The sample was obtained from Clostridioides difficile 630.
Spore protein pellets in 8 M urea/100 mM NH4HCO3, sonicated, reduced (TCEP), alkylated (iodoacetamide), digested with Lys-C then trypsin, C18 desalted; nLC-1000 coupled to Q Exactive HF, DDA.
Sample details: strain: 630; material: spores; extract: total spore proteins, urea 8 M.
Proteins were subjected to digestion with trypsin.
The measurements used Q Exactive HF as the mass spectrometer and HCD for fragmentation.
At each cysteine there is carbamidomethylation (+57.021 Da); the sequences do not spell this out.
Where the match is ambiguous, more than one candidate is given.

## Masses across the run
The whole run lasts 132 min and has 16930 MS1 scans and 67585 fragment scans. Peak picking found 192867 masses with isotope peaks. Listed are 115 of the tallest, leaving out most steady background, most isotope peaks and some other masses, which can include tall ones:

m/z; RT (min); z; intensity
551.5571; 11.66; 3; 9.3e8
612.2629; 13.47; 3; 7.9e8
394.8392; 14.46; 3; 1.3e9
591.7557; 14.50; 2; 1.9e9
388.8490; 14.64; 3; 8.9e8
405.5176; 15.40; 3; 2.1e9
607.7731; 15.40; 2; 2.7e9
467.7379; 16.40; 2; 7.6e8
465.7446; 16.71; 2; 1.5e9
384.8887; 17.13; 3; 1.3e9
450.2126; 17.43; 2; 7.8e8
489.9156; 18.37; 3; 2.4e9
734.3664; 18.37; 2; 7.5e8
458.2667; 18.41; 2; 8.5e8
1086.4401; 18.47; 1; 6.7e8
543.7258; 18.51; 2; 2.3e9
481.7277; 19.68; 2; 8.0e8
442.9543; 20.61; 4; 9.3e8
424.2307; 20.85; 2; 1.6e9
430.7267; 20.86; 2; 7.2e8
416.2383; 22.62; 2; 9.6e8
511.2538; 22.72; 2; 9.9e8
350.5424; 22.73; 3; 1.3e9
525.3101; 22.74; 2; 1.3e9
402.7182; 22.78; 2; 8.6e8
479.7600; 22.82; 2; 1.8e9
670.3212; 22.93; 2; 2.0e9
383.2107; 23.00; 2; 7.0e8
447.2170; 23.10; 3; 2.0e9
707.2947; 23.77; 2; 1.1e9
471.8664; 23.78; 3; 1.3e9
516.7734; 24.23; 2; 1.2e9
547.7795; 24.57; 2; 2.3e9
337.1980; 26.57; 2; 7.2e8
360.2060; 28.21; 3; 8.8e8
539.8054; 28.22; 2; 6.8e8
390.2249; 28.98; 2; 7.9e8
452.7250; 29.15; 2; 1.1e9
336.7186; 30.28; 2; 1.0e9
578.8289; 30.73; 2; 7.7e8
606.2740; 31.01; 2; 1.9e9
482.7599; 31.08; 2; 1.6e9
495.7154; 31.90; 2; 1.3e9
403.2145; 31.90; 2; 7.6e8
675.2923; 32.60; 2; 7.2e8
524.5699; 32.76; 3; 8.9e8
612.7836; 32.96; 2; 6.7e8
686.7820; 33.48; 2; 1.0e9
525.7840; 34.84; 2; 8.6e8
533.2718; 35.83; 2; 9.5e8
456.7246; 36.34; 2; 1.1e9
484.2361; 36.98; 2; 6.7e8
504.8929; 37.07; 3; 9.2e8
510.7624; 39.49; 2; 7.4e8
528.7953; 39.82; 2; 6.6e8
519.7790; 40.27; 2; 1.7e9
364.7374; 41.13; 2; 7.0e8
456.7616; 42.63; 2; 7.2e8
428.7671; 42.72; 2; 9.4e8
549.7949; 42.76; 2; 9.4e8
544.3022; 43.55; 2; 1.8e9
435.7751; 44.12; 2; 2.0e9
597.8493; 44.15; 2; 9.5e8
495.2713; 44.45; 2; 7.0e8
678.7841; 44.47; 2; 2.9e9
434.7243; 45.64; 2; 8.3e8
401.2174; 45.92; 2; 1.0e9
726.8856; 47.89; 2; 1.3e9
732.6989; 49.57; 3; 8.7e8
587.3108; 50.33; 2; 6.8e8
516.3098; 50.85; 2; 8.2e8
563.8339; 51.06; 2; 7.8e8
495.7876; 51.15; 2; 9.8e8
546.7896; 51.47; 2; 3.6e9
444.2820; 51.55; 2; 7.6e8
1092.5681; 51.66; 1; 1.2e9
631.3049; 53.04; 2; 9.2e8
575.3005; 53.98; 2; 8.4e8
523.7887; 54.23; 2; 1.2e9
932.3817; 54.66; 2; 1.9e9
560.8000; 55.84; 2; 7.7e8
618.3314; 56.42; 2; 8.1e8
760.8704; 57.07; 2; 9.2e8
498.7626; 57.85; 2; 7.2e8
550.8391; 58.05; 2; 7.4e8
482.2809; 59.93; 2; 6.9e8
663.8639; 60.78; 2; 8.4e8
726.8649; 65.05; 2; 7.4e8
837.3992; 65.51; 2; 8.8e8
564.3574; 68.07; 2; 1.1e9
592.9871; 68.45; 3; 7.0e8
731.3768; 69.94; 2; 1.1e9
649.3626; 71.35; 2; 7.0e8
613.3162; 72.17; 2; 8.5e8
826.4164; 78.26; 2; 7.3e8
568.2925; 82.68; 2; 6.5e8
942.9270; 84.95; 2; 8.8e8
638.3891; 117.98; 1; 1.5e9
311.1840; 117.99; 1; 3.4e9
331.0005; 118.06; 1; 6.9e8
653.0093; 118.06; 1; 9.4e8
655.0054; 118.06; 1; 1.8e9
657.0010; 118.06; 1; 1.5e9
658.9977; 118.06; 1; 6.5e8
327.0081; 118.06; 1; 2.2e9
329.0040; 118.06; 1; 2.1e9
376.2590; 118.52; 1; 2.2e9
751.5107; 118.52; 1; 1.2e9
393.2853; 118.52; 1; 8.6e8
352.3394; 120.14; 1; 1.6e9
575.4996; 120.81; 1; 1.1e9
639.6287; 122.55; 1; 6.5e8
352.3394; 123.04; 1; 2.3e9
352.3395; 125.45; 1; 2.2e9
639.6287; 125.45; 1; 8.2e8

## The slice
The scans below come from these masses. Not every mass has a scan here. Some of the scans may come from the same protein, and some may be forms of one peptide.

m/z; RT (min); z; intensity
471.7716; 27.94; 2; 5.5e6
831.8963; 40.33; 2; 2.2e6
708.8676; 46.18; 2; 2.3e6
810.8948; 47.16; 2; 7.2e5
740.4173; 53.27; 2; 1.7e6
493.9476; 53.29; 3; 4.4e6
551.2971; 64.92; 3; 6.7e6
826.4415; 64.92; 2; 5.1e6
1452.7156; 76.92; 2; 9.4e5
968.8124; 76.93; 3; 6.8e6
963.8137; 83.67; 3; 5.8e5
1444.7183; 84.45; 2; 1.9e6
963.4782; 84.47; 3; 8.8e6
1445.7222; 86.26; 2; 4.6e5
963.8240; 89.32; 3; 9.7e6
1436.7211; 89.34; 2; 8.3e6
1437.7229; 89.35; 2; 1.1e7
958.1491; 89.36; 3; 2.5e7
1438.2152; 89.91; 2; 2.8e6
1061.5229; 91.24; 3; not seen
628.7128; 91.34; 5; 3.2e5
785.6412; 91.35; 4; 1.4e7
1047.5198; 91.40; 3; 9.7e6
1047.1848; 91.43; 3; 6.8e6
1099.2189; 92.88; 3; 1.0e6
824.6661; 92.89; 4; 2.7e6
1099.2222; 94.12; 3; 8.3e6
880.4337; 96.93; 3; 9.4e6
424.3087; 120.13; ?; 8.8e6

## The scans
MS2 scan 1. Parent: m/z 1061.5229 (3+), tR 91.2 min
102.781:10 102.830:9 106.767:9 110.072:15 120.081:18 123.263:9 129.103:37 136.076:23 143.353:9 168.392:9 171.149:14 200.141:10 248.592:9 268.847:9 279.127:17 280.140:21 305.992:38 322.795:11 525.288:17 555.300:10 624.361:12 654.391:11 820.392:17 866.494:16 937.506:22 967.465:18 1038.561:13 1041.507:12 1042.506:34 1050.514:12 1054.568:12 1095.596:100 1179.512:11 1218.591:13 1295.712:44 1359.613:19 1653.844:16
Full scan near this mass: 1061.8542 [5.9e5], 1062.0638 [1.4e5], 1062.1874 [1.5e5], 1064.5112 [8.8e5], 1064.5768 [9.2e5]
Best candidate: (carb)-VHPENTVFTYQGDGDLASIGTAEIVHAAAR - 0.35
From: Ferredoxin/flavodoxin oxidoreductase,beta subunit (CD630_01170, Q18CK7), if the peptide is right
Assigned peaks: 525.288 (y5), 624.361 (y6), 866.494 (y8), 937.506 (y9), 1038.561 (y10), 1095.596 (y11), 1295.712 (y13), 280.140 (b2), 820.392 (b7), 967.465 (b8), 1359.613 (b11), 1050.514 (b9-H2O), 110.072 (imm(H)), 120.081 (imm(F)), 136.076 (imm(Y))

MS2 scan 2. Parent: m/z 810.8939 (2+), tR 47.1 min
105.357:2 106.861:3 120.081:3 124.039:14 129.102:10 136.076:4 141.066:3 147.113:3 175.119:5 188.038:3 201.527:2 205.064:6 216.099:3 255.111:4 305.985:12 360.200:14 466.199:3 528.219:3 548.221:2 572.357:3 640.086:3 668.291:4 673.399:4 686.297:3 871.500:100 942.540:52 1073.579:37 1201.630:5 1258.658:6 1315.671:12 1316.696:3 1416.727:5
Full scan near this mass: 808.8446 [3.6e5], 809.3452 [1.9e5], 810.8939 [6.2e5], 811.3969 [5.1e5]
Best candidate: GM(ox)TGGQMAPTTLVGQR - 0.99
From: Ferredoxin/flavodoxin oxidoreductase,beta subunit (CD630_01170, Q18CK7)
Assigned peaks: 175.119 (y1), 360.200 (y3), 572.357 (y5), 673.399 (y6), 871.500 (y8), 942.540 (y9), 1073.579 (y10), 1201.630 (y11), 1258.658 (y12), 1315.671 (y13), 1416.727 (y14), 205.064 (b2), 548.221 (b6), 141.066 (b2-CH4SO), 686.297 (b8-CH4SO), 216.099 (int TGG)

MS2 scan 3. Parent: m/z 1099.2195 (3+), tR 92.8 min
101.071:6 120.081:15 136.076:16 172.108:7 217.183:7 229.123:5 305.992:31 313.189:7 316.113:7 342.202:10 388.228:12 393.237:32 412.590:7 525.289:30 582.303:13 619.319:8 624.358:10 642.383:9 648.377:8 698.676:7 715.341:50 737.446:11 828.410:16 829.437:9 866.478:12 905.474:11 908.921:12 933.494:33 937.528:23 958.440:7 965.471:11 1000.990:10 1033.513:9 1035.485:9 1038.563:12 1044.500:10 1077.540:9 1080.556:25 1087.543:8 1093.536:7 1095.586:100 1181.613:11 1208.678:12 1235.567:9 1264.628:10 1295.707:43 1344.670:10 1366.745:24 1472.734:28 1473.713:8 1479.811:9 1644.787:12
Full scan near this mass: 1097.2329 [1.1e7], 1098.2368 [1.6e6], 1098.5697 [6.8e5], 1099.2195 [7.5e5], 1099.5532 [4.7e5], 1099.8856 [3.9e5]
Best candidate: RVHPENTVFTYQGDGDLASIGTAEIVHAAAR - 0.99
From: Ferredoxin/flavodoxin oxidoreductase,beta subunit (CD630_01170, Q18CK7)
Assigned peaks: 388.228 (y4), 525.289 (y5), 624.358 (y6), 737.446 (y7), 866.478 (y8), 937.528 (y9), 1038.563 (y10), 1095.586 (y11), 1208.678 (y12), 1295.707 (y13), 1366.745 (y14), 1479.811 (y15), 393.237 (b3), 933.494 (b8), 1080.556 (b9), 1181.613 (b10), 1344.670 (b11), 1472.734 (b12), 1644.787 (b14), 908.921 (b16²⁺), 965.471 (b17²⁺), 1000.990 (b18²⁺), 1044.500 (b19²⁺), 582.303 (b10-H2O²⁺), 1035.485 (b19-H2O²⁺), 1093.536 (precursor-NH3³⁺), 342.202 (int EIV), 101.071 (imm(Q)), 120.081 (imm(F)), 136.076 (imm(Y))

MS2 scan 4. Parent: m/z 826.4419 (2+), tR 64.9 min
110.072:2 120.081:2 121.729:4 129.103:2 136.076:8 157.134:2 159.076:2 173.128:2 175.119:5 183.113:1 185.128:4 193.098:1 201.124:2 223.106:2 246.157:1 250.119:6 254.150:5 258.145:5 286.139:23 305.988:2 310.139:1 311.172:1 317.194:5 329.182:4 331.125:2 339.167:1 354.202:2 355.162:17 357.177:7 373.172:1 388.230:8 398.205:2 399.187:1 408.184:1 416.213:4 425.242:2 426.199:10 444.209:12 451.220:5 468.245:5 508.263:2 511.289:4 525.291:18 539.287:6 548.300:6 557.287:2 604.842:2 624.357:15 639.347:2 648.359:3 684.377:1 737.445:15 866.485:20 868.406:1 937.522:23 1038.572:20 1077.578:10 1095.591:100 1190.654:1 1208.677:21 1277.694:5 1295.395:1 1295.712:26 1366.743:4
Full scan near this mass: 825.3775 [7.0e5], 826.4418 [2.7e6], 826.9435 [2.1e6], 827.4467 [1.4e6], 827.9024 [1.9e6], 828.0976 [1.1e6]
Compared with scan 3, the neutral mass is about 1643.77 Da lighter. Shared peaks include scan 3's y7, y8, y9, y10, y11, y12, y13 and y14.
Best candidate: GDLASIGTAEIVHAAAR - 0.99
From: Ferredoxin/flavodoxin oxidoreductase,beta subunit (CD630_01170, Q18CK7)
Assigned peaks: 175.119 (y1), 246.157 (y2), 317.194 (y3), 388.230 (y4), 525.291 (y5), 624.357 (y6), 737.445 (y7), 866.485 (y8), 937.522 (y9), 1038.572 (y10), 1095.591 (y11), 548.300 (y11²⁺), 1208.677 (y12), 604.842 (y12²⁺), 1295.712 (y13), 648.359 (y13²⁺), 1366.743 (y14), 286.139 (b3), 357.177 (b4), 444.209 (b5), 508.263 (y5-NH3), 1077.578 (y11-H2O), 1277.694 (y13-H2O), 639.347 (y13-H2O²⁺), 339.167 (b4-H2O), 426.199 (b5-H2O), 539.287 (b6-H2O), 258.145 (a3), 329.182 (a4), 416.213 (a5), 157.134 (int LA-CO), 159.076 (int AS), 173.128 (int SI-CO), 183.113 (int SI-H2O), 185.128 (int LA), 201.124 (int SI), 110.072 (imm(H))

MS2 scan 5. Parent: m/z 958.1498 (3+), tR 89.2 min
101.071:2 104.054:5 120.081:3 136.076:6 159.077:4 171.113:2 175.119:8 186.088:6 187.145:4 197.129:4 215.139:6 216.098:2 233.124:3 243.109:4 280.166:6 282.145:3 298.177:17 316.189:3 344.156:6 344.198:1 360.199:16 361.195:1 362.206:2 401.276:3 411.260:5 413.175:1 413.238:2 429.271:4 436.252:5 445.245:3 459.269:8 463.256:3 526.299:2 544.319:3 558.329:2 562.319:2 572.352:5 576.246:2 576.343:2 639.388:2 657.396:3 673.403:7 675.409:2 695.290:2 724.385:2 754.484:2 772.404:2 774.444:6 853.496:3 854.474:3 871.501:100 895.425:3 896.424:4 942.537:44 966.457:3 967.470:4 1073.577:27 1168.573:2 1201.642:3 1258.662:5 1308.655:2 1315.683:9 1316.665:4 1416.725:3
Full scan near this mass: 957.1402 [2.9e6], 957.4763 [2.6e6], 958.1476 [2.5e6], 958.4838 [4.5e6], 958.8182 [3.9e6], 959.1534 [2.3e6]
Against scan 2, this peptide measures about 1251.65 Da heavier. Shared peaks include that scan's y6, y8, y9, y10, y11, y12, y13 and y14.
Best candidate: ITTIFVNNTTYGMTGGQMAPTTLVGQR - 0.99
From: Ferredoxin/flavodoxin oxidoreductase,beta subunit (CD630_01170, Q18CK7)
Assigned peaks: 175.119 (y1), 360.199 (y3), 459.269 (y4), 572.352 (y5), 673.403 (y6), 774.444 (y7), 871.501 (y8), 436.252 (y8²⁺), 942.537 (y9), 1073.577 (y10), 1201.642 (y11), 1258.662 (y12), 1315.683 (y13), 1416.725 (y14), 215.139 (b2), 316.189 (b3), 429.271 (b4), 576.343 (b5), 675.409 (b6), 853.496 (y8-H2O), 854.474 (y8-NH3), 463.256 (y9-NH3²⁺), 197.129 (b2-H2O), 298.177 (b3-H2O), 411.260 (b4-H2O), 558.329 (b5-H2O), 657.396 (b6-H2O), 1308.655 (b12-NH3), 187.145 (a2), 401.276 (a4), 159.077 (int TG), 186.088 (int GQ), 216.098 (int NT), 243.109 (int GGQ), 344.156 (int TGGQ), 344.198 (int TIF-H2O), 362.206 (int TIF), 413.238 (int PTTL), 101.071 (imm(Q)), 104.054 (imm(M)), 120.081 (imm(F)), 136.076 (imm(Y))

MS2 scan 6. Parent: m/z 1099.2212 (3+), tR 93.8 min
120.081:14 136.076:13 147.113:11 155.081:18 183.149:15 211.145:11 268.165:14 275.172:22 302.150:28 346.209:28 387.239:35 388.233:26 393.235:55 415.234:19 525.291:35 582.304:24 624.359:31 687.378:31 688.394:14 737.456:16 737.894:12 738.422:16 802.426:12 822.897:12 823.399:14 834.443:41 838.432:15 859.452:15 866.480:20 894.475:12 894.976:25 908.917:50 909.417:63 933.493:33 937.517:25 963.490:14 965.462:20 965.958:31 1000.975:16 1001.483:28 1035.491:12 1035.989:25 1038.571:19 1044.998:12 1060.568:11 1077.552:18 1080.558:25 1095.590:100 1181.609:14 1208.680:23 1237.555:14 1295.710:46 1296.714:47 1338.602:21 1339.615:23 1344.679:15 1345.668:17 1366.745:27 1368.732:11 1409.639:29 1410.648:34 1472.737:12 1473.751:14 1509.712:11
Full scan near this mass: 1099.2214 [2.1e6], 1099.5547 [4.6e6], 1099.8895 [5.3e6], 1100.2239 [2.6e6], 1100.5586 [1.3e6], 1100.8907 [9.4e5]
Same precursor as scan 3. Shared peaks include that scan's y6, y8, y9, y10, y11, y12, y13 and y14.
Best candidate: RVHPENTVFTYQGDGDLASIGTAEIVHAAAR - 0.99
From: Ferredoxin/flavodoxin oxidoreductase,beta subunit (CD630_01170, Q18CK7)
Assigned peaks: 388.233 (y4), 525.291 (y5), 624.359 (y6), 866.480 (y8), 937.517 (y9), 1038.571 (y10), 1095.590 (y11), 1208.680 (y12), 1295.710 (y13), 1366.745 (y14), 393.235 (b3), 933.493 (b8), 1080.558 (b9), 1181.609 (b10), 1344.679 (b11), 1472.737 (b12), 822.897 (b14²⁺), 908.917 (b16²⁺), 965.462 (b17²⁺), 1000.975 (b18²⁺), 120.081 (b2-NH3²⁺), 582.304 (b10-H2O²⁺), 1035.491 (b19-H2O²⁺), 1035.989 (b19-NH3²⁺), 136.076 (imm(Y)), 823.399 (b14²⁺ 13C), 909.417 (b16²⁺ 13C), 965.958 (b17²⁺ 13C), 1001.483 (b18²⁺ 13C), 1296.714 (y13 13C), 1473.751 (b12 13C)

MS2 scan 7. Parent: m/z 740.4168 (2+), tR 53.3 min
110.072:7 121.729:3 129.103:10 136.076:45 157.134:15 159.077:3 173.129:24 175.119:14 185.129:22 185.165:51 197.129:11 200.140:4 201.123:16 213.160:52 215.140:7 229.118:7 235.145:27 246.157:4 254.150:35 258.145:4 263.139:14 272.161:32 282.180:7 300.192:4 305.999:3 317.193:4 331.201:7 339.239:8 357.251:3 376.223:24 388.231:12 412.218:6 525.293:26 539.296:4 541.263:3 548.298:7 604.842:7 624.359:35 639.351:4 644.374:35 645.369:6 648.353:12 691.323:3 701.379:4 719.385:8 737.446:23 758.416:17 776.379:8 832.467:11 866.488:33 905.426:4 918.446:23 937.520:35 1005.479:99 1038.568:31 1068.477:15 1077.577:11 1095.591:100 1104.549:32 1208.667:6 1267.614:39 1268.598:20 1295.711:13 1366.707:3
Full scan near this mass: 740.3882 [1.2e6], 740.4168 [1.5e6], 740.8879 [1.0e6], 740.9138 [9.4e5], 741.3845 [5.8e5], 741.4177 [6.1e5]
Compared with scan 4, the neutral mass is about 172.05 Da lighter. The peaks in common include scan 4's y9, y10, y11, y11²⁺, y12, y12²⁺, y13 and y13²⁺. Moved by the same mass: that scan's b4 to 185.129 (b2 here), b5 to 272.161 (b3 here).
Best candidate: LASIGTAEIVHAAAR - 0.99
From: Ferredoxin/flavodoxin oxidoreductase,beta subunit (CD630_01170, Q18CK7)
Assigned peaks: 175.119 (y1), 246.157 (y2), 317.193 (y3), 388.231 (y4), 525.293 (y5), 624.359 (y6), 737.446 (y7), 866.488 (y8), 937.520 (y9), 1038.568 (y10), 1095.591 (y11), 548.298 (y11²⁺), 1208.667 (y12), 604.842 (y12²⁺), 1295.711 (y13), 648.353 (y13²⁺), 185.129 (b2), 272.161 (b3), 1077.577 (y11-H2O), 539.296 (y11-H2O²⁺), 639.351 (y13-H2O²⁺), 254.150 (b3-H2O), 157.134 (a2), 159.077 (int AS), 173.129 (int SI-CO), 185.165 (int IV-CO), 201.123 (int SI), 213.160 (int IV), 258.145 (int SIG), 110.072 (imm(H))

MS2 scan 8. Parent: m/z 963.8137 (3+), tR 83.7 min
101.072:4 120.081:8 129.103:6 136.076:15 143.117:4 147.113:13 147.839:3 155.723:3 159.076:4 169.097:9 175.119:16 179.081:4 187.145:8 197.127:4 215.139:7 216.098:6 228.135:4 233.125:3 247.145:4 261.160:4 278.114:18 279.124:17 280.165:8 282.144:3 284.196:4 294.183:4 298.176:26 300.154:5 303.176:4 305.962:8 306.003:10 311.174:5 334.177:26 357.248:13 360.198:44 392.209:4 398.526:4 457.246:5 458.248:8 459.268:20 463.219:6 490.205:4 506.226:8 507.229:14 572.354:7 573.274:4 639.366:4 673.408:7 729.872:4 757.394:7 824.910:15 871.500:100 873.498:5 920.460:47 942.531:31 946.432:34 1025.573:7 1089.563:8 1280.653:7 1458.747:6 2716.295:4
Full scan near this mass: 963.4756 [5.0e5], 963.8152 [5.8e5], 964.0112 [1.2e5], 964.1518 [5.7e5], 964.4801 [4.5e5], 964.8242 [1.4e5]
Best candidate: ITTIFVNNTTYGMTGGQM(ox)APTTLVGQR as its M+1 isotope - 0.75
From: Ferredoxin/flavodoxin oxidoreductase,beta subunit (CD630_01170, Q18CK7), if the peptide is right
Assigned peaks: 175.119 (y1), 303.176 (y2), 360.198 (y3), 459.268 (y4), 572.354 (y5), 673.408 (y6), 871.500 (y8), 942.531 (y9), 1089.563 (y10), 215.139 (b2), 1025.573 (y10-CH4SO), 197.127 (b2-H2O), 298.176 (b3-H2O), 187.145 (a2), 159.076 (int TG), 169.097 (int AP), 216.098 (int NT), 247.145 (int FV), 261.160 (int IF), 282.144 (int PTT-H2O), 300.154 (int PTT), 101.072 (imm(Q)), 120.081 (imm(F)), 136.076 (imm(Y))

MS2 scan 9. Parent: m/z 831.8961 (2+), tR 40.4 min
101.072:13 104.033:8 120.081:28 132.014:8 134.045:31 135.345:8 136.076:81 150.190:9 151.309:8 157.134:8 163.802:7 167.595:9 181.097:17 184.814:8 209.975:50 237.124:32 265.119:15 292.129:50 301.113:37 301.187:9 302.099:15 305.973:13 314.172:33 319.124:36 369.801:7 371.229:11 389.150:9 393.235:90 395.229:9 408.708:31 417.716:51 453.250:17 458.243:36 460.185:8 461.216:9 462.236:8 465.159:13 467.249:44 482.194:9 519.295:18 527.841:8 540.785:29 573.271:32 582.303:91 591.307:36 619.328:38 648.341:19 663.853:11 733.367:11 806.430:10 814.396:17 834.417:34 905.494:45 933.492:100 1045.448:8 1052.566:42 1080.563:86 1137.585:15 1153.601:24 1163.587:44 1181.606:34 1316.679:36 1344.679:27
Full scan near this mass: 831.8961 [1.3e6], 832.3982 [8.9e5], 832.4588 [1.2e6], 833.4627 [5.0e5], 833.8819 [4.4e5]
Relative to scan 3, this peptide measures about 1632.86 Da lighter. Recurring here: that scan's b3, b8, b9, b10 and b11.
Best candidate: RVHPENTVFTYQGD - 0.99
From: Ferredoxin/flavodoxin oxidoreductase,beta subunit (CD630_01170, Q18CK7)
Assigned peaks: 134.045 (y1), 319.124 (y3), 482.194 (y4), 393.235 (b3), 619.328 (b5), 733.367 (b6), 834.417 (b7), 417.716 (b7²⁺), 933.492 (b8), 467.249 (b8²⁺), 1080.563 (b9), 540.785 (b9²⁺), 1181.606 (b10), 591.307 (b10²⁺), 1344.679 (b11), 301.113 (y3-H2O), 302.099 (y3-NH3), 465.159 (y4-NH3), 408.708 (b7-H2O²⁺), 458.243 (b8-H2O²⁺), 1163.587 (b10-H2O), 582.303 (b10-H2O²⁺), 806.430 (a7), 905.494 (a8), 1052.566 (a9), 1316.679 (a11), 237.124 (int TY-CO), 265.119 (int TY), 292.129 (int YQ), 462.236 (int NTVF), 101.072 (imm(Q)), 120.081 (imm(F)), 136.076 (imm(Y))

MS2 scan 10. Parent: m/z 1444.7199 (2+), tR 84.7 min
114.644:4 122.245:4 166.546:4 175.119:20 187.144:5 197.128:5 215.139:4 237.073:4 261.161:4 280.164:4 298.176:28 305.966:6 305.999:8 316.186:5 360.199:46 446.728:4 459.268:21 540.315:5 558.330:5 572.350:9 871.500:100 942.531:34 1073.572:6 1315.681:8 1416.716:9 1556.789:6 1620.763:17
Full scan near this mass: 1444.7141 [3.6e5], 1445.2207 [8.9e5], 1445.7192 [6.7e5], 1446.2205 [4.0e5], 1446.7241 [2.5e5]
Relative to scan 5, this peptide measures about 16.00 Da heavier. Shared peaks include that scan's y3, y4, y5, y8, y9, y10, y13 and y14.
Best candidate: ITTIFVNNTTYGM(ox)TGGQMAPTTLVGQR - 0.90
From: Ferredoxin/flavodoxin oxidoreductase,beta subunit (CD630_01170, Q18CK7)
Assigned peaks: 175.119 (y1), 360.199 (y3), 459.268 (y4), 572.350 (y5), 871.500 (y8), 942.531 (y9), 1073.572 (y10), 1315.681 (y13), 1416.716 (y14), 1620.763 (y16), 215.139 (b2), 316.186 (b3), 1556.789 (y16-CH4SO), 197.128 (b2-H2O), 298.176 (b3-H2O), 558.330 (b5-H2O), 187.144 (a2), 261.161 (int IF)

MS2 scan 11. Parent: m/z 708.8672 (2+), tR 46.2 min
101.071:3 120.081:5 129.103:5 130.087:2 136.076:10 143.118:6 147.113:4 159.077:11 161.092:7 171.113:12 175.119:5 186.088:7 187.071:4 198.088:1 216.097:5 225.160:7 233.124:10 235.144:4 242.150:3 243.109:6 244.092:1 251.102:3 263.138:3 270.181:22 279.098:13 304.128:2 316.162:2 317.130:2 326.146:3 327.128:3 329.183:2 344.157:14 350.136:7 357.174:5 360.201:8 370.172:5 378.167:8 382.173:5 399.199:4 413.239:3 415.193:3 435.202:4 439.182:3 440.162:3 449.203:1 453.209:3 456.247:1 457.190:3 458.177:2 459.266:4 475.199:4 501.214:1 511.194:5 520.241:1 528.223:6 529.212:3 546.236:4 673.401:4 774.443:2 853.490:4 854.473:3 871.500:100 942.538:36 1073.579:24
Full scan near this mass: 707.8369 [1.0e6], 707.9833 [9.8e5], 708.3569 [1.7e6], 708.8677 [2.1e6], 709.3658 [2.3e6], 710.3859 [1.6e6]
Relative to scan 5, this peptide measures about 1455.71 Da lighter. Shared peaks include scan 5's y1, y3, y4, y6, y7, y8, y9 and y10.
Best candidate: TGGQMAPTTLVGQR - 0.99
From: Ferredoxin/flavodoxin oxidoreductase,beta subunit (CD630_01170, Q18CK7)
Assigned peaks: 175.119 (y1), 360.201 (y3), 459.266 (y4), 673.401 (y6), 774.443 (y7), 871.500 (y8), 942.538 (y9), 1073.579 (y10), 159.077 (b2), 216.097 (b3), 344.157 (b4), 475.199 (b5), 546.236 (b6), 853.490 (y8-H2O), 854.473 (y8-NH3), 198.088 (b3-H2O), 326.146 (b4-H2O), 327.128 (b4-NH3), 457.190 (b5-H2O), 458.177 (b5-NH3), 528.223 (b6-H2O), 529.212 (b6-NH3), 316.162 (a4), 186.088 (int GQ), 243.109 (int GGQ), 270.181 (int LVG), 317.130 (int GQM), 413.239 (int PTTL), 101.071 (imm(Q))

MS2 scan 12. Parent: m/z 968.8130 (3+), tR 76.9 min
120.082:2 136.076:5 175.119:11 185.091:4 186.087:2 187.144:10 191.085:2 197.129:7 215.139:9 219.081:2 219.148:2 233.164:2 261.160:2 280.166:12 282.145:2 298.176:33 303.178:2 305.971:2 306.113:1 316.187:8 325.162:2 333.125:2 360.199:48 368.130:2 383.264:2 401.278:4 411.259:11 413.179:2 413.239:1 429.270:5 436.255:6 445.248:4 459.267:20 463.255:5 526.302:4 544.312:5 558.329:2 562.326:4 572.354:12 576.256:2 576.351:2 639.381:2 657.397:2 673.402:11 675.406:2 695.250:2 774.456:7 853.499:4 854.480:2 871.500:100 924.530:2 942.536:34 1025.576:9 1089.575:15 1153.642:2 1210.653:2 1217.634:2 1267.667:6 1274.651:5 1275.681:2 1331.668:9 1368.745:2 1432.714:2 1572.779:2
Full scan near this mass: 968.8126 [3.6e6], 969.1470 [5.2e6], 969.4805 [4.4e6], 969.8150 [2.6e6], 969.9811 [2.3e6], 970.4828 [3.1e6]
Against scan 10, the neutral mass is about 15.99 Da heavier. The peaks in common include that scan's b2, b3, y1, y3, y4, y5, y8 and y9. Shifted by that mass: that scan's y10 to 1089.575, y13 to 1331.668, y14 to 1432.714.
Best candidate: ITTIFVNNTTYGM(ox)TGGQM(ox)APTTLVGQR - 0.99
From: Ferredoxin/flavodoxin oxidoreductase,beta subunit (CD630_01170, Q18CK7)
Assigned peaks: 175.119 (y1), 303.178 (y2), 360.199 (y3), 459.267 (y4), 572.354 (y5), 673.402 (y6), 774.456 (y7), 871.500 (y8), 436.255 (y8²⁺), 942.536 (y9), 1089.575 (y10), 1217.634 (y11), 1274.651 (y12), 1331.668 (y13), 1432.714 (y14), 215.139 (b2), 316.187 (b3), 429.270 (b4), 675.406 (b6), 853.499 (y8-H2O), 854.480 (y8-NH3), 924.530 (y9-H2O), 463.255 (y9-NH3²⁺), 1025.576 (y10-CH4SO), 1210.653 (y12-CH4SO), 1267.667 (y13-CH4SO), 1572.779 (y16-CH4SO), 197.129 (b2-H2O), 298.176 (b3-H2O), 411.259 (b4-H2O), 558.329 (b5-H2O), 657.397 (b6-H2O), 187.144 (a2), 401.278 (a4), 186.087 (int GQ), 191.085 (int M(ox)A-CO), 219.081 (int M(ox)A), 233.164 (int IF-CO), 261.160 (int IF), 306.113 (int GM(ox)T), 333.125 (int GQM(ox)), 368.130 (int YGM(ox)), 413.239 (int PTTL), 120.082 (imm(F)), 136.076 (imm(Y))

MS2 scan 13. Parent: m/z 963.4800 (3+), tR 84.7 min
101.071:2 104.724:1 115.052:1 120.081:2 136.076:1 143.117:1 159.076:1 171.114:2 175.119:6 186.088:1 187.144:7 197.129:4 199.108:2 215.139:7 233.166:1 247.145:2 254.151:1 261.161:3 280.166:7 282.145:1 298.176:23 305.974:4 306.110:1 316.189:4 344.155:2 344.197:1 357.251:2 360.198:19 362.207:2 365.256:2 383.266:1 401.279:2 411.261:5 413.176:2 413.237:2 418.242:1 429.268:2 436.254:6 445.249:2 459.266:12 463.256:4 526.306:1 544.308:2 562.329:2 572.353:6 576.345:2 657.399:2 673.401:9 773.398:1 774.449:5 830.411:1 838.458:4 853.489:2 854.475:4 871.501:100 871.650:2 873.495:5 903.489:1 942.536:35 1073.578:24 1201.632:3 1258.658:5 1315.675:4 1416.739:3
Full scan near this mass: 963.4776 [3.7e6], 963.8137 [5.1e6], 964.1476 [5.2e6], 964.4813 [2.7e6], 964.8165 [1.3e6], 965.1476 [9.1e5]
The same neutral mass as scan 10, at another charge and at about the same time. Recurring here: scan 10's y3, y4, y5, y8, y9, y10, y13 and y14.
Best candidate: ITTIFVNNTTYGM(ox)TGGQMAPTTLVGQR - 0.99
From: Ferredoxin/flavodoxin oxidoreductase,beta subunit (CD630_01170, Q18CK7)
Assigned peaks: 175.119 (y1), 360.198 (y3), 459.266 (y4), 572.353 (y5), 673.401 (y6), 774.449 (y7), 871.501 (y8), 436.254 (y8²⁺), 942.536 (y9), 1073.578 (y10), 1201.632 (y11), 1258.658 (y12), 1315.675 (y13), 1416.739 (y14), 215.139 (b2), 316.189 (b3), 429.268 (b4), 576.345 (b5), 903.489 (b8), 853.489 (y8-H2O), 854.475 (y8-NH3), 463.256 (y9-NH3²⁺), 197.129 (b2-H2O), 298.176 (b3-H2O), 411.261 (b4-H2O), 657.399 (b6-H2O), 187.144 (a2), 401.279 (a4), 115.052 (int GG), 159.076 (int TG), 171.114 (int PT-CO), 186.088 (int GQ), 199.108 (int PT), 233.166 (int IF-CO), 247.145 (int FV), 261.161 (int IF), 306.110 (int GM(ox)T), 344.155 (int TGGQ), 344.197 (int TIF-H2O), 362.207 (int TIF), 413.237 (int PTTL), 101.071 (imm(Q)), 120.081 (imm(F)), 136.076 (imm(Y))

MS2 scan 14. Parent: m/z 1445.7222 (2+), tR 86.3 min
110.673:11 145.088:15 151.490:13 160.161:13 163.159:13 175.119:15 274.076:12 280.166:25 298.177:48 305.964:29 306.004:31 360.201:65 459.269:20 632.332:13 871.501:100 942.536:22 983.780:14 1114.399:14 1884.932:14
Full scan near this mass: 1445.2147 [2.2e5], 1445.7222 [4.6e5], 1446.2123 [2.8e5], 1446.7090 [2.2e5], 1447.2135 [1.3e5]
Best candidate: ITTIFVNNTTYGM(ox)TGGQMAPTTLVGQR as its M+2 isotope - 0.40 or ITTIFVNNTTYGMTGGQM(ox)APTTLVGQR as its M+2 isotope - 0.15
Localization is not certain.
From: Ferredoxin/flavodoxin oxidoreductase,beta subunit (CD630_01170, Q18CK7), if the peptide is right
Assigned peaks under the best match: 175.119 (y1), 360.201 (y3), 459.269 (y4), 871.501 (y8), 942.536 (y9), 298.177 (b3-H2O)

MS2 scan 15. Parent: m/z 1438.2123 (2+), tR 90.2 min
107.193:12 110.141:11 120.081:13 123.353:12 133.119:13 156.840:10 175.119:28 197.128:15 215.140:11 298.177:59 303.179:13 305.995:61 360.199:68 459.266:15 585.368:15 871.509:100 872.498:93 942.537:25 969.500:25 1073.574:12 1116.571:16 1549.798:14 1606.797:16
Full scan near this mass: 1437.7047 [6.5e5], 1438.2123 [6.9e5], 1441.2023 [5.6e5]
Best candidate: ITTIFVN(deam)NTTYGMTGGQMAPTTLVGQR as its M+2 isotope - 0.40 or ITTIFVNN(deam)TTYGMTGGQMAPTTLVGQR as its M+2 isotope - 0.40 or ITTIFVNNTTYGMTGGQ(deam)MAPTTLVGQR as its M+2 isotope - 0.10
From: Ferredoxin/flavodoxin oxidoreductase,beta subunit (CD630_01170, Q18CK7)
Assigned peaks under the best match: 175.119 (y1), 303.179 (y2), 360.199 (y3), 459.266 (y4), 871.509 (y8), 942.537 (y9), 1073.574 (y10), 215.140 (b2), 197.128 (b2-H2O), 298.177 (b3-H2O), 120.081 (imm(F))

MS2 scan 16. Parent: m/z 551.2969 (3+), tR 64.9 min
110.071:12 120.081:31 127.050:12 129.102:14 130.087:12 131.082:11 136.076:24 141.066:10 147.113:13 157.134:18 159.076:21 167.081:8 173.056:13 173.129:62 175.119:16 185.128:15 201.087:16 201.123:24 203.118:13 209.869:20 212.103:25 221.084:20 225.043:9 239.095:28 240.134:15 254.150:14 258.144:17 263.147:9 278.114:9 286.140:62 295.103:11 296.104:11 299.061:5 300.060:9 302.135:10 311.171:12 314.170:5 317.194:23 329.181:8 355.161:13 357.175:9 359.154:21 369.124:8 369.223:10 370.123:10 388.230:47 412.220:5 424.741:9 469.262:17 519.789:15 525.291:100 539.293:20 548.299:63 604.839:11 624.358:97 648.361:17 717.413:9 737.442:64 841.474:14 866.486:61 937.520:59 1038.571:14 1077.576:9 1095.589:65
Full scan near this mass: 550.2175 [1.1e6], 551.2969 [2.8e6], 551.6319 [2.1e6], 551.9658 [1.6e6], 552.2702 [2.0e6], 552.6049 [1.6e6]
Same neutral mass as scan 4, in a different charge state and at about the same time. The peaks in common include scan 4's y7, y8, y9, y10, y11, y11²⁺, y12²⁺ and y13²⁺.
Best candidate: GDLASIGTAEIVHAAAR - 0.99
From: Ferredoxin/flavodoxin oxidoreductase,beta subunit (CD630_01170, Q18CK7)
Assigned peaks: 175.119 (y1), 317.194 (y3), 388.230 (y4), 525.291 (y5), 263.147 (y5²⁺), 624.358 (y6), 737.442 (y7), 369.223 (y7²⁺), 866.486 (y8), 937.520 (y9), 469.262 (y9²⁺), 1038.571 (y10), 519.789 (y10²⁺), 1095.589 (y11), 548.299 (y11²⁺), 604.839 (y12²⁺), 648.361 (y13²⁺), 173.056 (b2), 286.140 (b3), 357.175 (b4), 424.741 (y8-H2O²⁺), 1077.576 (y11-H2O), 539.293 (y11-H2O²⁺), 258.144 (a3), 329.181 (a4), 131.082 (int AS-CO), 141.066 (int AS-H2O), 157.134 (int LA-CO), 159.076 (int AS), 173.129 (int SI-CO), 185.128 (int LA), 201.087 (int AE), 201.123 (int SI), 302.135 (int TAE), 314.170 (int AEI), 359.154 (int GTAE), 110.071 (imm(H))

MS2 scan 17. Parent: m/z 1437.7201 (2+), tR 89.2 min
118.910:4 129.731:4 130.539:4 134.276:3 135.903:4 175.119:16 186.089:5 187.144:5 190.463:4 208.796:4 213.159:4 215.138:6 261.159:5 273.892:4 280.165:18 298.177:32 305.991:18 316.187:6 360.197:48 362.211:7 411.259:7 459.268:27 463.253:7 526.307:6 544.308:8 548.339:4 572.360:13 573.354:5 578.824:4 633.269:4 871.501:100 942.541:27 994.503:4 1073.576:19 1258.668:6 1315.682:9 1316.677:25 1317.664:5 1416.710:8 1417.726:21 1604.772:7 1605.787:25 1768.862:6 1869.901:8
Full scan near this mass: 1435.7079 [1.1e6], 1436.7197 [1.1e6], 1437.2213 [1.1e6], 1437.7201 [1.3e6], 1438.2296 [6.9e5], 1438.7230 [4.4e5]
Best candidate: ITTIFVNNTTYGMTGGQMAPTTLVGQR as its M+2 isotope - 0.70 or ITTIFVNNTTYGMTGGQ(deam)MAPTTLVGQR as its M+1 isotope - 0.15 or ITTIFVN(deam)NTTYGMTGGQMAPTTLVGQR as its M+1 isotope - 0.05 or ITTIFVNN(deam)TTYGMTGGQMAPTTLVGQR as its M+1 isotope - 0.05
The 1 Da shift has two readings: isotope or deamidation.
From: Ferredoxin/flavodoxin oxidoreductase,beta subunit (CD630_01170, Q18CK7)
Assigned peaks under the best match: 175.119 (y1), 360.197 (y3), 459.268 (y4), 572.360 (y5), 871.501 (y8), 942.541 (y9), 1073.576 (y10), 1258.668 (y12), 1315.682 (y13), 1416.710 (y14), 1604.772 (y16), 215.138 (b2), 316.187 (b3), 298.177 (b3-H2O), 411.259 (b4-H2O), 187.144 (a2), 186.089 (int GQ), 213.159 (int LV), 261.159 (int IF), 362.211 (int TIF), 463.253 (int TTIF), 1316.677 (y13 13C), 1417.726 (y14 13C), 1605.787 (y16 13C)

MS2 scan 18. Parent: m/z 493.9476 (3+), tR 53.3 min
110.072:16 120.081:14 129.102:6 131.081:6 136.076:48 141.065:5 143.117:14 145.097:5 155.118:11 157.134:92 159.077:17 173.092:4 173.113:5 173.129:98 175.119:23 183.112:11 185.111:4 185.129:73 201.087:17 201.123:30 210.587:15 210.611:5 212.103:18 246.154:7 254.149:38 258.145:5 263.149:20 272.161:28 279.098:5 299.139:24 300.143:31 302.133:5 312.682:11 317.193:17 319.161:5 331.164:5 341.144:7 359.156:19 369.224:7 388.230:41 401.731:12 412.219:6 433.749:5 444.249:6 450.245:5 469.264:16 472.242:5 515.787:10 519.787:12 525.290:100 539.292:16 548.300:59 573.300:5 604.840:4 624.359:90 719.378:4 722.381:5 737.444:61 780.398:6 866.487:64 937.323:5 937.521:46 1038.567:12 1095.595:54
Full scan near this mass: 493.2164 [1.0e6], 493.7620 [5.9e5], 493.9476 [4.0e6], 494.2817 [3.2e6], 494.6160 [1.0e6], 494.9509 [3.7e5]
Same neutral mass as scan 7, at another charge and at about the same time. Recurring here: scan 7's y6, y7, y8, y9, y10, y11, y11²⁺ and y12²⁺.
Best candidate: LASIGTAEIVHAAAR - 0.99
From: Ferredoxin/flavodoxin oxidoreductase,beta subunit (CD630_01170, Q18CK7)
Assigned peaks: 175.119 (y1), 246.154 (y2), 317.193 (y3), 388.230 (y4), 525.290 (y5), 263.149 (y5²⁺), 624.359 (y6), 312.682 (y6²⁺), 737.444 (y7), 369.224 (y7²⁺), 866.487 (y8), 433.749 (y8²⁺), 937.521 (y9), 469.264 (y9²⁺), 1038.567 (y10), 519.787 (y10²⁺), 1095.595 (y11), 548.300 (y11²⁺), 604.840 (y12²⁺), 185.129 (b2), 272.161 (b3), 539.292 (y11-H2O²⁺), 254.149 (b3-H2O), 157.134 (a2), 131.081 (int AS-CO), 141.065 (int AS-H2O), 145.097 (int TA-CO), 159.077 (int AS), 173.092 (int TA), 173.129 (int SI-CO), 183.112 (int SI-H2O), 201.087 (int AE), 201.123 (int SI), 258.145 (int SIG), 302.133 (int TAE), 359.156 (int GTAE), 110.072 (imm(H))

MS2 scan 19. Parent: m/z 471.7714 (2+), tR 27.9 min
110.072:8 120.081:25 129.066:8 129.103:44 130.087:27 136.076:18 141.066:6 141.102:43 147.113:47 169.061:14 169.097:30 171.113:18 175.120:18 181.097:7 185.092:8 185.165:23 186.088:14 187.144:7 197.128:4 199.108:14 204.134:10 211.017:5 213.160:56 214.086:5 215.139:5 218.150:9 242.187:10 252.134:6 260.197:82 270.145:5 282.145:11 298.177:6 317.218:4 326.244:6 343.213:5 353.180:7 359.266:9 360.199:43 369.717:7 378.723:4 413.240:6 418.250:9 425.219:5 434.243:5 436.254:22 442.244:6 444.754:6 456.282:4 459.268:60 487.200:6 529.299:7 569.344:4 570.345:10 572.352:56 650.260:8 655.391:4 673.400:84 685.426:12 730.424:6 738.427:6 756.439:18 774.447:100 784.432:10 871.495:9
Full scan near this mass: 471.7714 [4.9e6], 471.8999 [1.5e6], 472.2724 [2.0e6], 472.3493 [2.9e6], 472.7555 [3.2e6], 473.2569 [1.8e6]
Relative to scan 11, this peptide measures about 474.19 Da lighter. The peaks in common include that scan's y1, y3, y4, y6, y7 and y8.
Best candidate: APTTLVGQR - 0.99
From: Ferredoxin/flavodoxin oxidoreductase,beta subunit (CD630_01170, Q18CK7)
Assigned peaks: 175.120 (y1), 360.199 (y3), 459.268 (y4), 572.352 (y5), 673.400 (y6), 774.447 (y7), 871.495 (y8), 436.254 (y8²⁺), 169.097 (b2), 270.145 (b3), 442.244 (y4-NH3), 655.391 (y6-H2O), 756.439 (y7-H2O), 378.723 (y7-H2O²⁺), 252.134 (b3-H2O), 353.180 (b4-H2O), 141.102 (a2), 171.113 (int PT-CO), 181.097 (int PT-H2O), 185.165 (int LV-CO), 186.088 (int GQ), 187.144 (int TL-CO), 197.128 (int TL-H2O), 199.108 (int PT), 213.160 (int LV), 215.139 (int TL), 413.240 (int PTTL)

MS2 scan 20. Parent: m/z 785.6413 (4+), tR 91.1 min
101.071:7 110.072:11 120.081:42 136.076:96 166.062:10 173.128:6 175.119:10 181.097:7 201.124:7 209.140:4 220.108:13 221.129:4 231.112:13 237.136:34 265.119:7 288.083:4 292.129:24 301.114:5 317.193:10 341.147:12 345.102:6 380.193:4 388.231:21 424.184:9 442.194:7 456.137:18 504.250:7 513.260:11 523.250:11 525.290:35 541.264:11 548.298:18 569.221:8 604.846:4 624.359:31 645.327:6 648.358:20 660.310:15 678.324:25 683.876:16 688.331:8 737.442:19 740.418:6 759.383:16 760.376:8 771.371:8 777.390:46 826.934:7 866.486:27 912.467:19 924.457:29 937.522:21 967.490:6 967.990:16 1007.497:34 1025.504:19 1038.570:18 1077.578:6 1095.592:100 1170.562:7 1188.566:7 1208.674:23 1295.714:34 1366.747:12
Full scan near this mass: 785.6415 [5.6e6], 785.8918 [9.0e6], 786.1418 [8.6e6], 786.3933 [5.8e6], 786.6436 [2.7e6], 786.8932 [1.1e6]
Against scan 3, the neutral mass is about 156.10 Da lighter. The peaks in common include scan 3's y7, y8, y9, y10, y11, y12, y13 and y14. Shifted by that mass: scan 3's b3 to 237.136 (b2 here), b8 to 777.390 (b7 here), b9 to 924.457 (b8 here), b10 to 1025.504 (b9 here), b11 to 1188.566 (b10 here).
Best candidate: VHPENTVFTYQGDGDLASIGTAEIVHAAAR - 0.99
From: Ferredoxin/flavodoxin oxidoreductase,beta subunit (CD630_01170, Q18CK7)
Assigned peaks: 175.119 (y1), 317.193 (y3), 388.231 (y4), 525.290 (y5), 624.359 (y6), 737.442 (y7), 866.486 (y8), 937.522 (y9), 1038.570 (y10), 1095.592 (y11), 548.298 (y11²⁺), 1208.674 (y12), 604.846 (y12²⁺), 1295.714 (y13), 648.358 (y13²⁺), 1366.747 (y14), 683.876 (y14²⁺), 740.418 (y15²⁺), 912.467 (y19²⁺), 237.136 (b2), 678.324 (b6), 777.390 (b7), 924.457 (b8), 1025.504 (b9), 513.260 (b9²⁺), 1188.566 (b10), 1077.578 (y11-H2O), 967.490 (y20-H2O²⁺), 967.990 (y20-NH3²⁺), 660.310 (b6-H2O), 759.383 (b7-H2O), 380.193 (b7-H2O²⁺), 1007.497 (b9-H2O), 504.250 (b9-H2O²⁺), 1170.562 (b10-H2O), 209.140 (a2), 173.128 (int TV-CO), 201.124 (int TV), 265.119 (int TY), 288.083 (int DGD), 292.129 (int YQ), 301.114 (int QGD), 341.147 (int PEN), 345.102 (int GDGD), 442.194 (int PENT), 541.264 (int PENTV), 688.331 (int PENTVF), 101.071 (imm(Q)), 110.072 (imm(H)), 120.081 (imm(F)), 136.076 (imm(Y))

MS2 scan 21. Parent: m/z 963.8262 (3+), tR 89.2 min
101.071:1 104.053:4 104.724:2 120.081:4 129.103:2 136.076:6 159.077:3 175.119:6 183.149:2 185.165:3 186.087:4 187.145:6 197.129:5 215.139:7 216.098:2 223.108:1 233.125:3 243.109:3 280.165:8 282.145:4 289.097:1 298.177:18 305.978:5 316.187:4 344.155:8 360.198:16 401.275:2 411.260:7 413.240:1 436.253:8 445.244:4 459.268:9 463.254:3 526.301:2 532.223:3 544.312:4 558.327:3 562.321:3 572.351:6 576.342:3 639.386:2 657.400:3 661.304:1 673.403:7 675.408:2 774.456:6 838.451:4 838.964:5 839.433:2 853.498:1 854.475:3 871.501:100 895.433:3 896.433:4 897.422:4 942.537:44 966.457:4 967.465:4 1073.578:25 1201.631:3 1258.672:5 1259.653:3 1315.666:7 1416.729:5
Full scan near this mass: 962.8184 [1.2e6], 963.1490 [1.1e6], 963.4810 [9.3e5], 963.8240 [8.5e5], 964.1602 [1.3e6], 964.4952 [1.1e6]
Best candidate: ITTIFVNNTTYGM(ox)TGGQMAPTTLVGQR as its M+1 isotope - 0.75 or ITTIFVNN(deam)TTYGM(ox)TGGQMAPTTLVGQR - 0.05 or ITTIFVN(deam)NTTYGM(ox)TGGQMAPTTLVGQR - 0.05
The 1 Da shift has two readings: isotope or deamidation.
From: Ferredoxin/flavodoxin oxidoreductase,beta subunit (CD630_01170, Q18CK7)
Assigned peaks under the best match: 175.119 (y1), 360.198 (y3), 459.268 (y4), 572.351 (y5), 673.403 (y6), 871.501 (y8), 436.253 (y8²⁺), 942.537 (y9), 1073.578 (y10), 1201.631 (y11), 1416.729 (y14), 215.139 (b2), 316.187 (b3), 576.342 (b5), 675.408 (b6), 854.475 (y8-NH3), 463.254 (y9-NH3²⁺), 197.129 (b2-H2O), 298.177 (b3-H2O), 411.260 (b4-H2O), 558.327 (b5-H2O), 657.400 (b6-H2O), 187.145 (a2), 159.077 (int TG), 186.087 (int GQ), 216.098 (int NT), 243.109 (int GGQ), 344.155 (int TGGQ), 413.240 (int PTTL), 101.071 (imm(Q)), 104.053 (imm(M)), 120.081 (imm(F)), 136.076 (imm(Y))

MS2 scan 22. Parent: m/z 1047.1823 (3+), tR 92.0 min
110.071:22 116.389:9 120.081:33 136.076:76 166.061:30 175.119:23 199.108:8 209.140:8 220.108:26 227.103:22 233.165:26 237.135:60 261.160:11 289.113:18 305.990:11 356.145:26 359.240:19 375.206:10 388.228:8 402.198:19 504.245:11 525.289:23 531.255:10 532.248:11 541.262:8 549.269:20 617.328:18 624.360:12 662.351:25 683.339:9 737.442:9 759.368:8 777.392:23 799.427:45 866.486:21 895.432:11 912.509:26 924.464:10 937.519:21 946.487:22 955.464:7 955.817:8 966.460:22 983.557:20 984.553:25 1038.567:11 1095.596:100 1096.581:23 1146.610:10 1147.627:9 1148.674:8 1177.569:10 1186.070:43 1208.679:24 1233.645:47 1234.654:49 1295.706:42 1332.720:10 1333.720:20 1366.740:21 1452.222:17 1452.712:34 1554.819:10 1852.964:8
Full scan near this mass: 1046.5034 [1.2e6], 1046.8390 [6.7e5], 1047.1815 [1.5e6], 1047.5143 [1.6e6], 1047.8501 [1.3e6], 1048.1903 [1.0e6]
Same neutral mass as scan 20, in a different charge state. The peaks in common include scan 20's y7, y8, y9, y10, y11, y12, y13 and y14.
Best candidate: VHPENTVFTYQGDGDLASIGTAEIVHAAAR - 0.99
From: Ferredoxin/flavodoxin oxidoreductase,beta subunit (CD630_01170, Q18CK7)
Assigned peaks: 175.119 (y1), 388.228 (y4), 525.289 (y5), 624.360 (y6), 737.442 (y7), 866.486 (y8), 937.519 (y9), 1038.567 (y10), 1095.596 (y11), 1208.679 (y12), 1295.706 (y13), 1366.740 (y14), 1452.222 (y28²⁺), 237.135 (b2), 777.392 (b7), 924.464 (b8), 759.368 (b7-H2O), 504.245 (b9-H2O²⁺), 209.140 (a2), 199.108 (int PE-CO), 227.103 (int PE), 541.262 (int PENTV), 110.071 (imm(H)), 120.081 (imm(F)), 136.076 (imm(Y)), 1452.712 (y28²⁺ 13C)

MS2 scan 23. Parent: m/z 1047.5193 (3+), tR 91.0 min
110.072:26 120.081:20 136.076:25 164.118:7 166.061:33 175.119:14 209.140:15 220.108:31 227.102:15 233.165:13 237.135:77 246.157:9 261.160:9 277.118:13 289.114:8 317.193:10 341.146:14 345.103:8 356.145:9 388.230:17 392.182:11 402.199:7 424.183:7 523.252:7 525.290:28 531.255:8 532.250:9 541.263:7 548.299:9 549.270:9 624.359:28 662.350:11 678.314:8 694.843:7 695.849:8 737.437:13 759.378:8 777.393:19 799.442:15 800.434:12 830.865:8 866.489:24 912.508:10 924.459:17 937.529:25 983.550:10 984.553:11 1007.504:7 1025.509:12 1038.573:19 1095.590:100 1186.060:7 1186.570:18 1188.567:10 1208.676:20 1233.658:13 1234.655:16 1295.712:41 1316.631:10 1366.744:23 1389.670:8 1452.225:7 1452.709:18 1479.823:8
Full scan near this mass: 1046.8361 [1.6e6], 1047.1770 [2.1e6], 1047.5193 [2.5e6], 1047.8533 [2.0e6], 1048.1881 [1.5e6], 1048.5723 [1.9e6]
Best candidate: VHPENTVFTYQGDGDLASIGTAEIVHAAAR as its M+1 isotope - 0.99
From: Ferredoxin/flavodoxin oxidoreductase,beta subunit (CD630_01170, Q18CK7)
Assigned peaks: 175.119 (y1), 246.157 (y2), 317.193 (y3), 388.230 (y4), 525.290 (y5), 624.359 (y6), 737.437 (y7), 866.489 (y8), 937.529 (y9), 1038.573 (y10), 1095.590 (y11), 548.299 (y11²⁺), 1208.676 (y12), 1295.712 (y13), 1366.744 (y14), 1479.823 (y15), 1452.225 (y28²⁺), 237.135 (b2), 678.314 (b6), 777.393 (b7), 924.459 (b8), 1025.509 (b9), 1188.567 (b10), 1316.631 (b11), 830.865 (b15²⁺), 759.378 (b7-H2O), 1007.504 (b9-H2O), 209.140 (a2), 227.102 (int PE), 341.146 (int PEN), 345.103 (int GDGD), 541.263 (int PENTV), 110.072 (imm(H)), 120.081 (imm(F)), 136.076 (imm(Y))

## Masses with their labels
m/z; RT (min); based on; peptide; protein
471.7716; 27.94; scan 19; APTTLVGQR; Ferredoxin/flavodoxin oxidoreductase,beta subunit (Q18CK7)
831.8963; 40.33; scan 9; RVHPENTVFTYQGD; Ferredoxin/flavodoxin oxidoreductase,beta subunit (Q18CK7)
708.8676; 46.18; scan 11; TGGQMAPTTLVGQR; Ferredoxin/flavodoxin oxidoreductase,beta subunit (Q18CK7)
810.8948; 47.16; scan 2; GM(ox)TGGQMAPTTLVGQR; Ferredoxin/flavodoxin oxidoreductase,beta subunit (Q18CK7)
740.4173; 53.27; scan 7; LASIGTAEIVHAAAR; Ferredoxin/flavodoxin oxidoreductase,beta subunit (Q18CK7)
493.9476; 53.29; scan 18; LASIGTAEIVHAAAR; Ferredoxin/flavodoxin oxidoreductase,beta subunit (Q18CK7)
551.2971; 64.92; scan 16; GDLASIGTAEIVHAAAR; Ferredoxin/flavodoxin oxidoreductase,beta subunit (Q18CK7)
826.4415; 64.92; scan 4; GDLASIGTAEIVHAAAR; Ferredoxin/flavodoxin oxidoreductase,beta subunit (Q18CK7)
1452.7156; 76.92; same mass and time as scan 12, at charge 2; ITTIFVNNTTYGM(ox)TGGQM(ox)APTTLVGQR; Ferredoxin/flavodoxin oxidoreductase,beta subunit (Q18CK7)
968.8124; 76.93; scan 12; ITTIFVNNTTYGM(ox)TGGQM(ox)APTTLVGQR; Ferredoxin/flavodoxin oxidoreductase,beta subunit (Q18CK7)
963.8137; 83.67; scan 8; ITTIFVNNTTYGMTGGQM(ox)APTTLVGQR as its M+1 isotope (uncertain); Ferredoxin/flavodoxin oxidoreductase,beta subunit (Q18CK7), if the peptide is right
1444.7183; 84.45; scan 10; ITTIFVNNTTYGM(ox)TGGQMAPTTLVGQR; Ferredoxin/flavodoxin oxidoreductase,beta subunit (Q18CK7)
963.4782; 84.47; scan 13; ITTIFVNNTTYGM(ox)TGGQMAPTTLVGQR; Ferredoxin/flavodoxin oxidoreductase,beta subunit (Q18CK7)
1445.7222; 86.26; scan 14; ITTIFVNNTTYGM(ox)TGGQMAPTTLVGQR as its M+2 isotope (only a guess); Ferredoxin/flavodoxin oxidoreductase,beta subunit (Q18CK7), if the peptide is right
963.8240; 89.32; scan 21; ITTIFVNNTTYGM(ox)TGGQMAPTTLVGQR as its M+1 isotope (uncertain); Ferredoxin/flavodoxin oxidoreductase,beta subunit (Q18CK7)
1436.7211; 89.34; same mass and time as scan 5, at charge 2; ITTIFVNNTTYGMTGGQMAPTTLVGQR; Ferredoxin/flavodoxin oxidoreductase,beta subunit (Q18CK7)
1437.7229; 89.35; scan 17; ITTIFVNNTTYGMTGGQMAPTTLVGQR as its M+2 isotope (uncertain); Ferredoxin/flavodoxin oxidoreductase,beta subunit (Q18CK7)
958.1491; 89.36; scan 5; ITTIFVNNTTYGMTGGQMAPTTLVGQR; Ferredoxin/flavodoxin oxidoreductase,beta subunit (Q18CK7)
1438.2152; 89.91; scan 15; ITTIFVN(deam)NTTYGMTGGQMAPTTLVGQR as its M+2 isotope (uncertain); Ferredoxin/flavodoxin oxidoreductase,beta subunit (Q18CK7)
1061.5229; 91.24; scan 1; (carb)-VHPENTVFTYQGDGDLASIGTAEIVHAAAR (only a guess); Ferredoxin/flavodoxin oxidoreductase,beta subunit (Q18CK7), if the peptide is right
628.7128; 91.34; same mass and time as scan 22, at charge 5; VHPENTVFTYQGDGDLASIGTAEIVHAAAR; Ferredoxin/flavodoxin oxidoreductase,beta subunit (Q18CK7)
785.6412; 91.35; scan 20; VHPENTVFTYQGDGDLASIGTAEIVHAAAR; Ferredoxin/flavodoxin oxidoreductase,beta subunit (Q18CK7)
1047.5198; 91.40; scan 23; VHPENTVFTYQGDGDLASIGTAEIVHAAAR as its M+1 isotope; Ferredoxin/flavodoxin oxidoreductase,beta subunit (Q18CK7)
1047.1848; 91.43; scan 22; VHPENTVFTYQGDGDLASIGTAEIVHAAAR; Ferredoxin/flavodoxin oxidoreductase,beta subunit (Q18CK7)
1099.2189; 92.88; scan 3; RVHPENTVFTYQGDGDLASIGTAEIVHAAAR; Ferredoxin/flavodoxin oxidoreductase,beta subunit (Q18CK7)
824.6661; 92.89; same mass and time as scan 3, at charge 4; RVHPENTVFTYQGDGDLASIGTAEIVHAAAR; Ferredoxin/flavodoxin oxidoreductase,beta subunit (Q18CK7)
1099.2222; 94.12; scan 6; RVHPENTVFTYQGDGDLASIGTAEIVHAAAR; Ferredoxin/flavodoxin oxidoreductase,beta subunit (Q18CK7)
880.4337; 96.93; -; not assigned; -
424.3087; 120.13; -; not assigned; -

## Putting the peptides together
- Scans 2, 3, 4, 5, 6, 7, 9, 10, 11, 12, 13, 15, 16, 17, 18, 19, 20, 21, 22 and 23: 9 peptides of Ferredoxin/flavodoxin oxidoreductase,beta subunit (CD630_01170, Q18CK7). These scans cover residues 81-111 and 115-141 of its 250 residues. Scans 1, 8 and 14 may belong here too.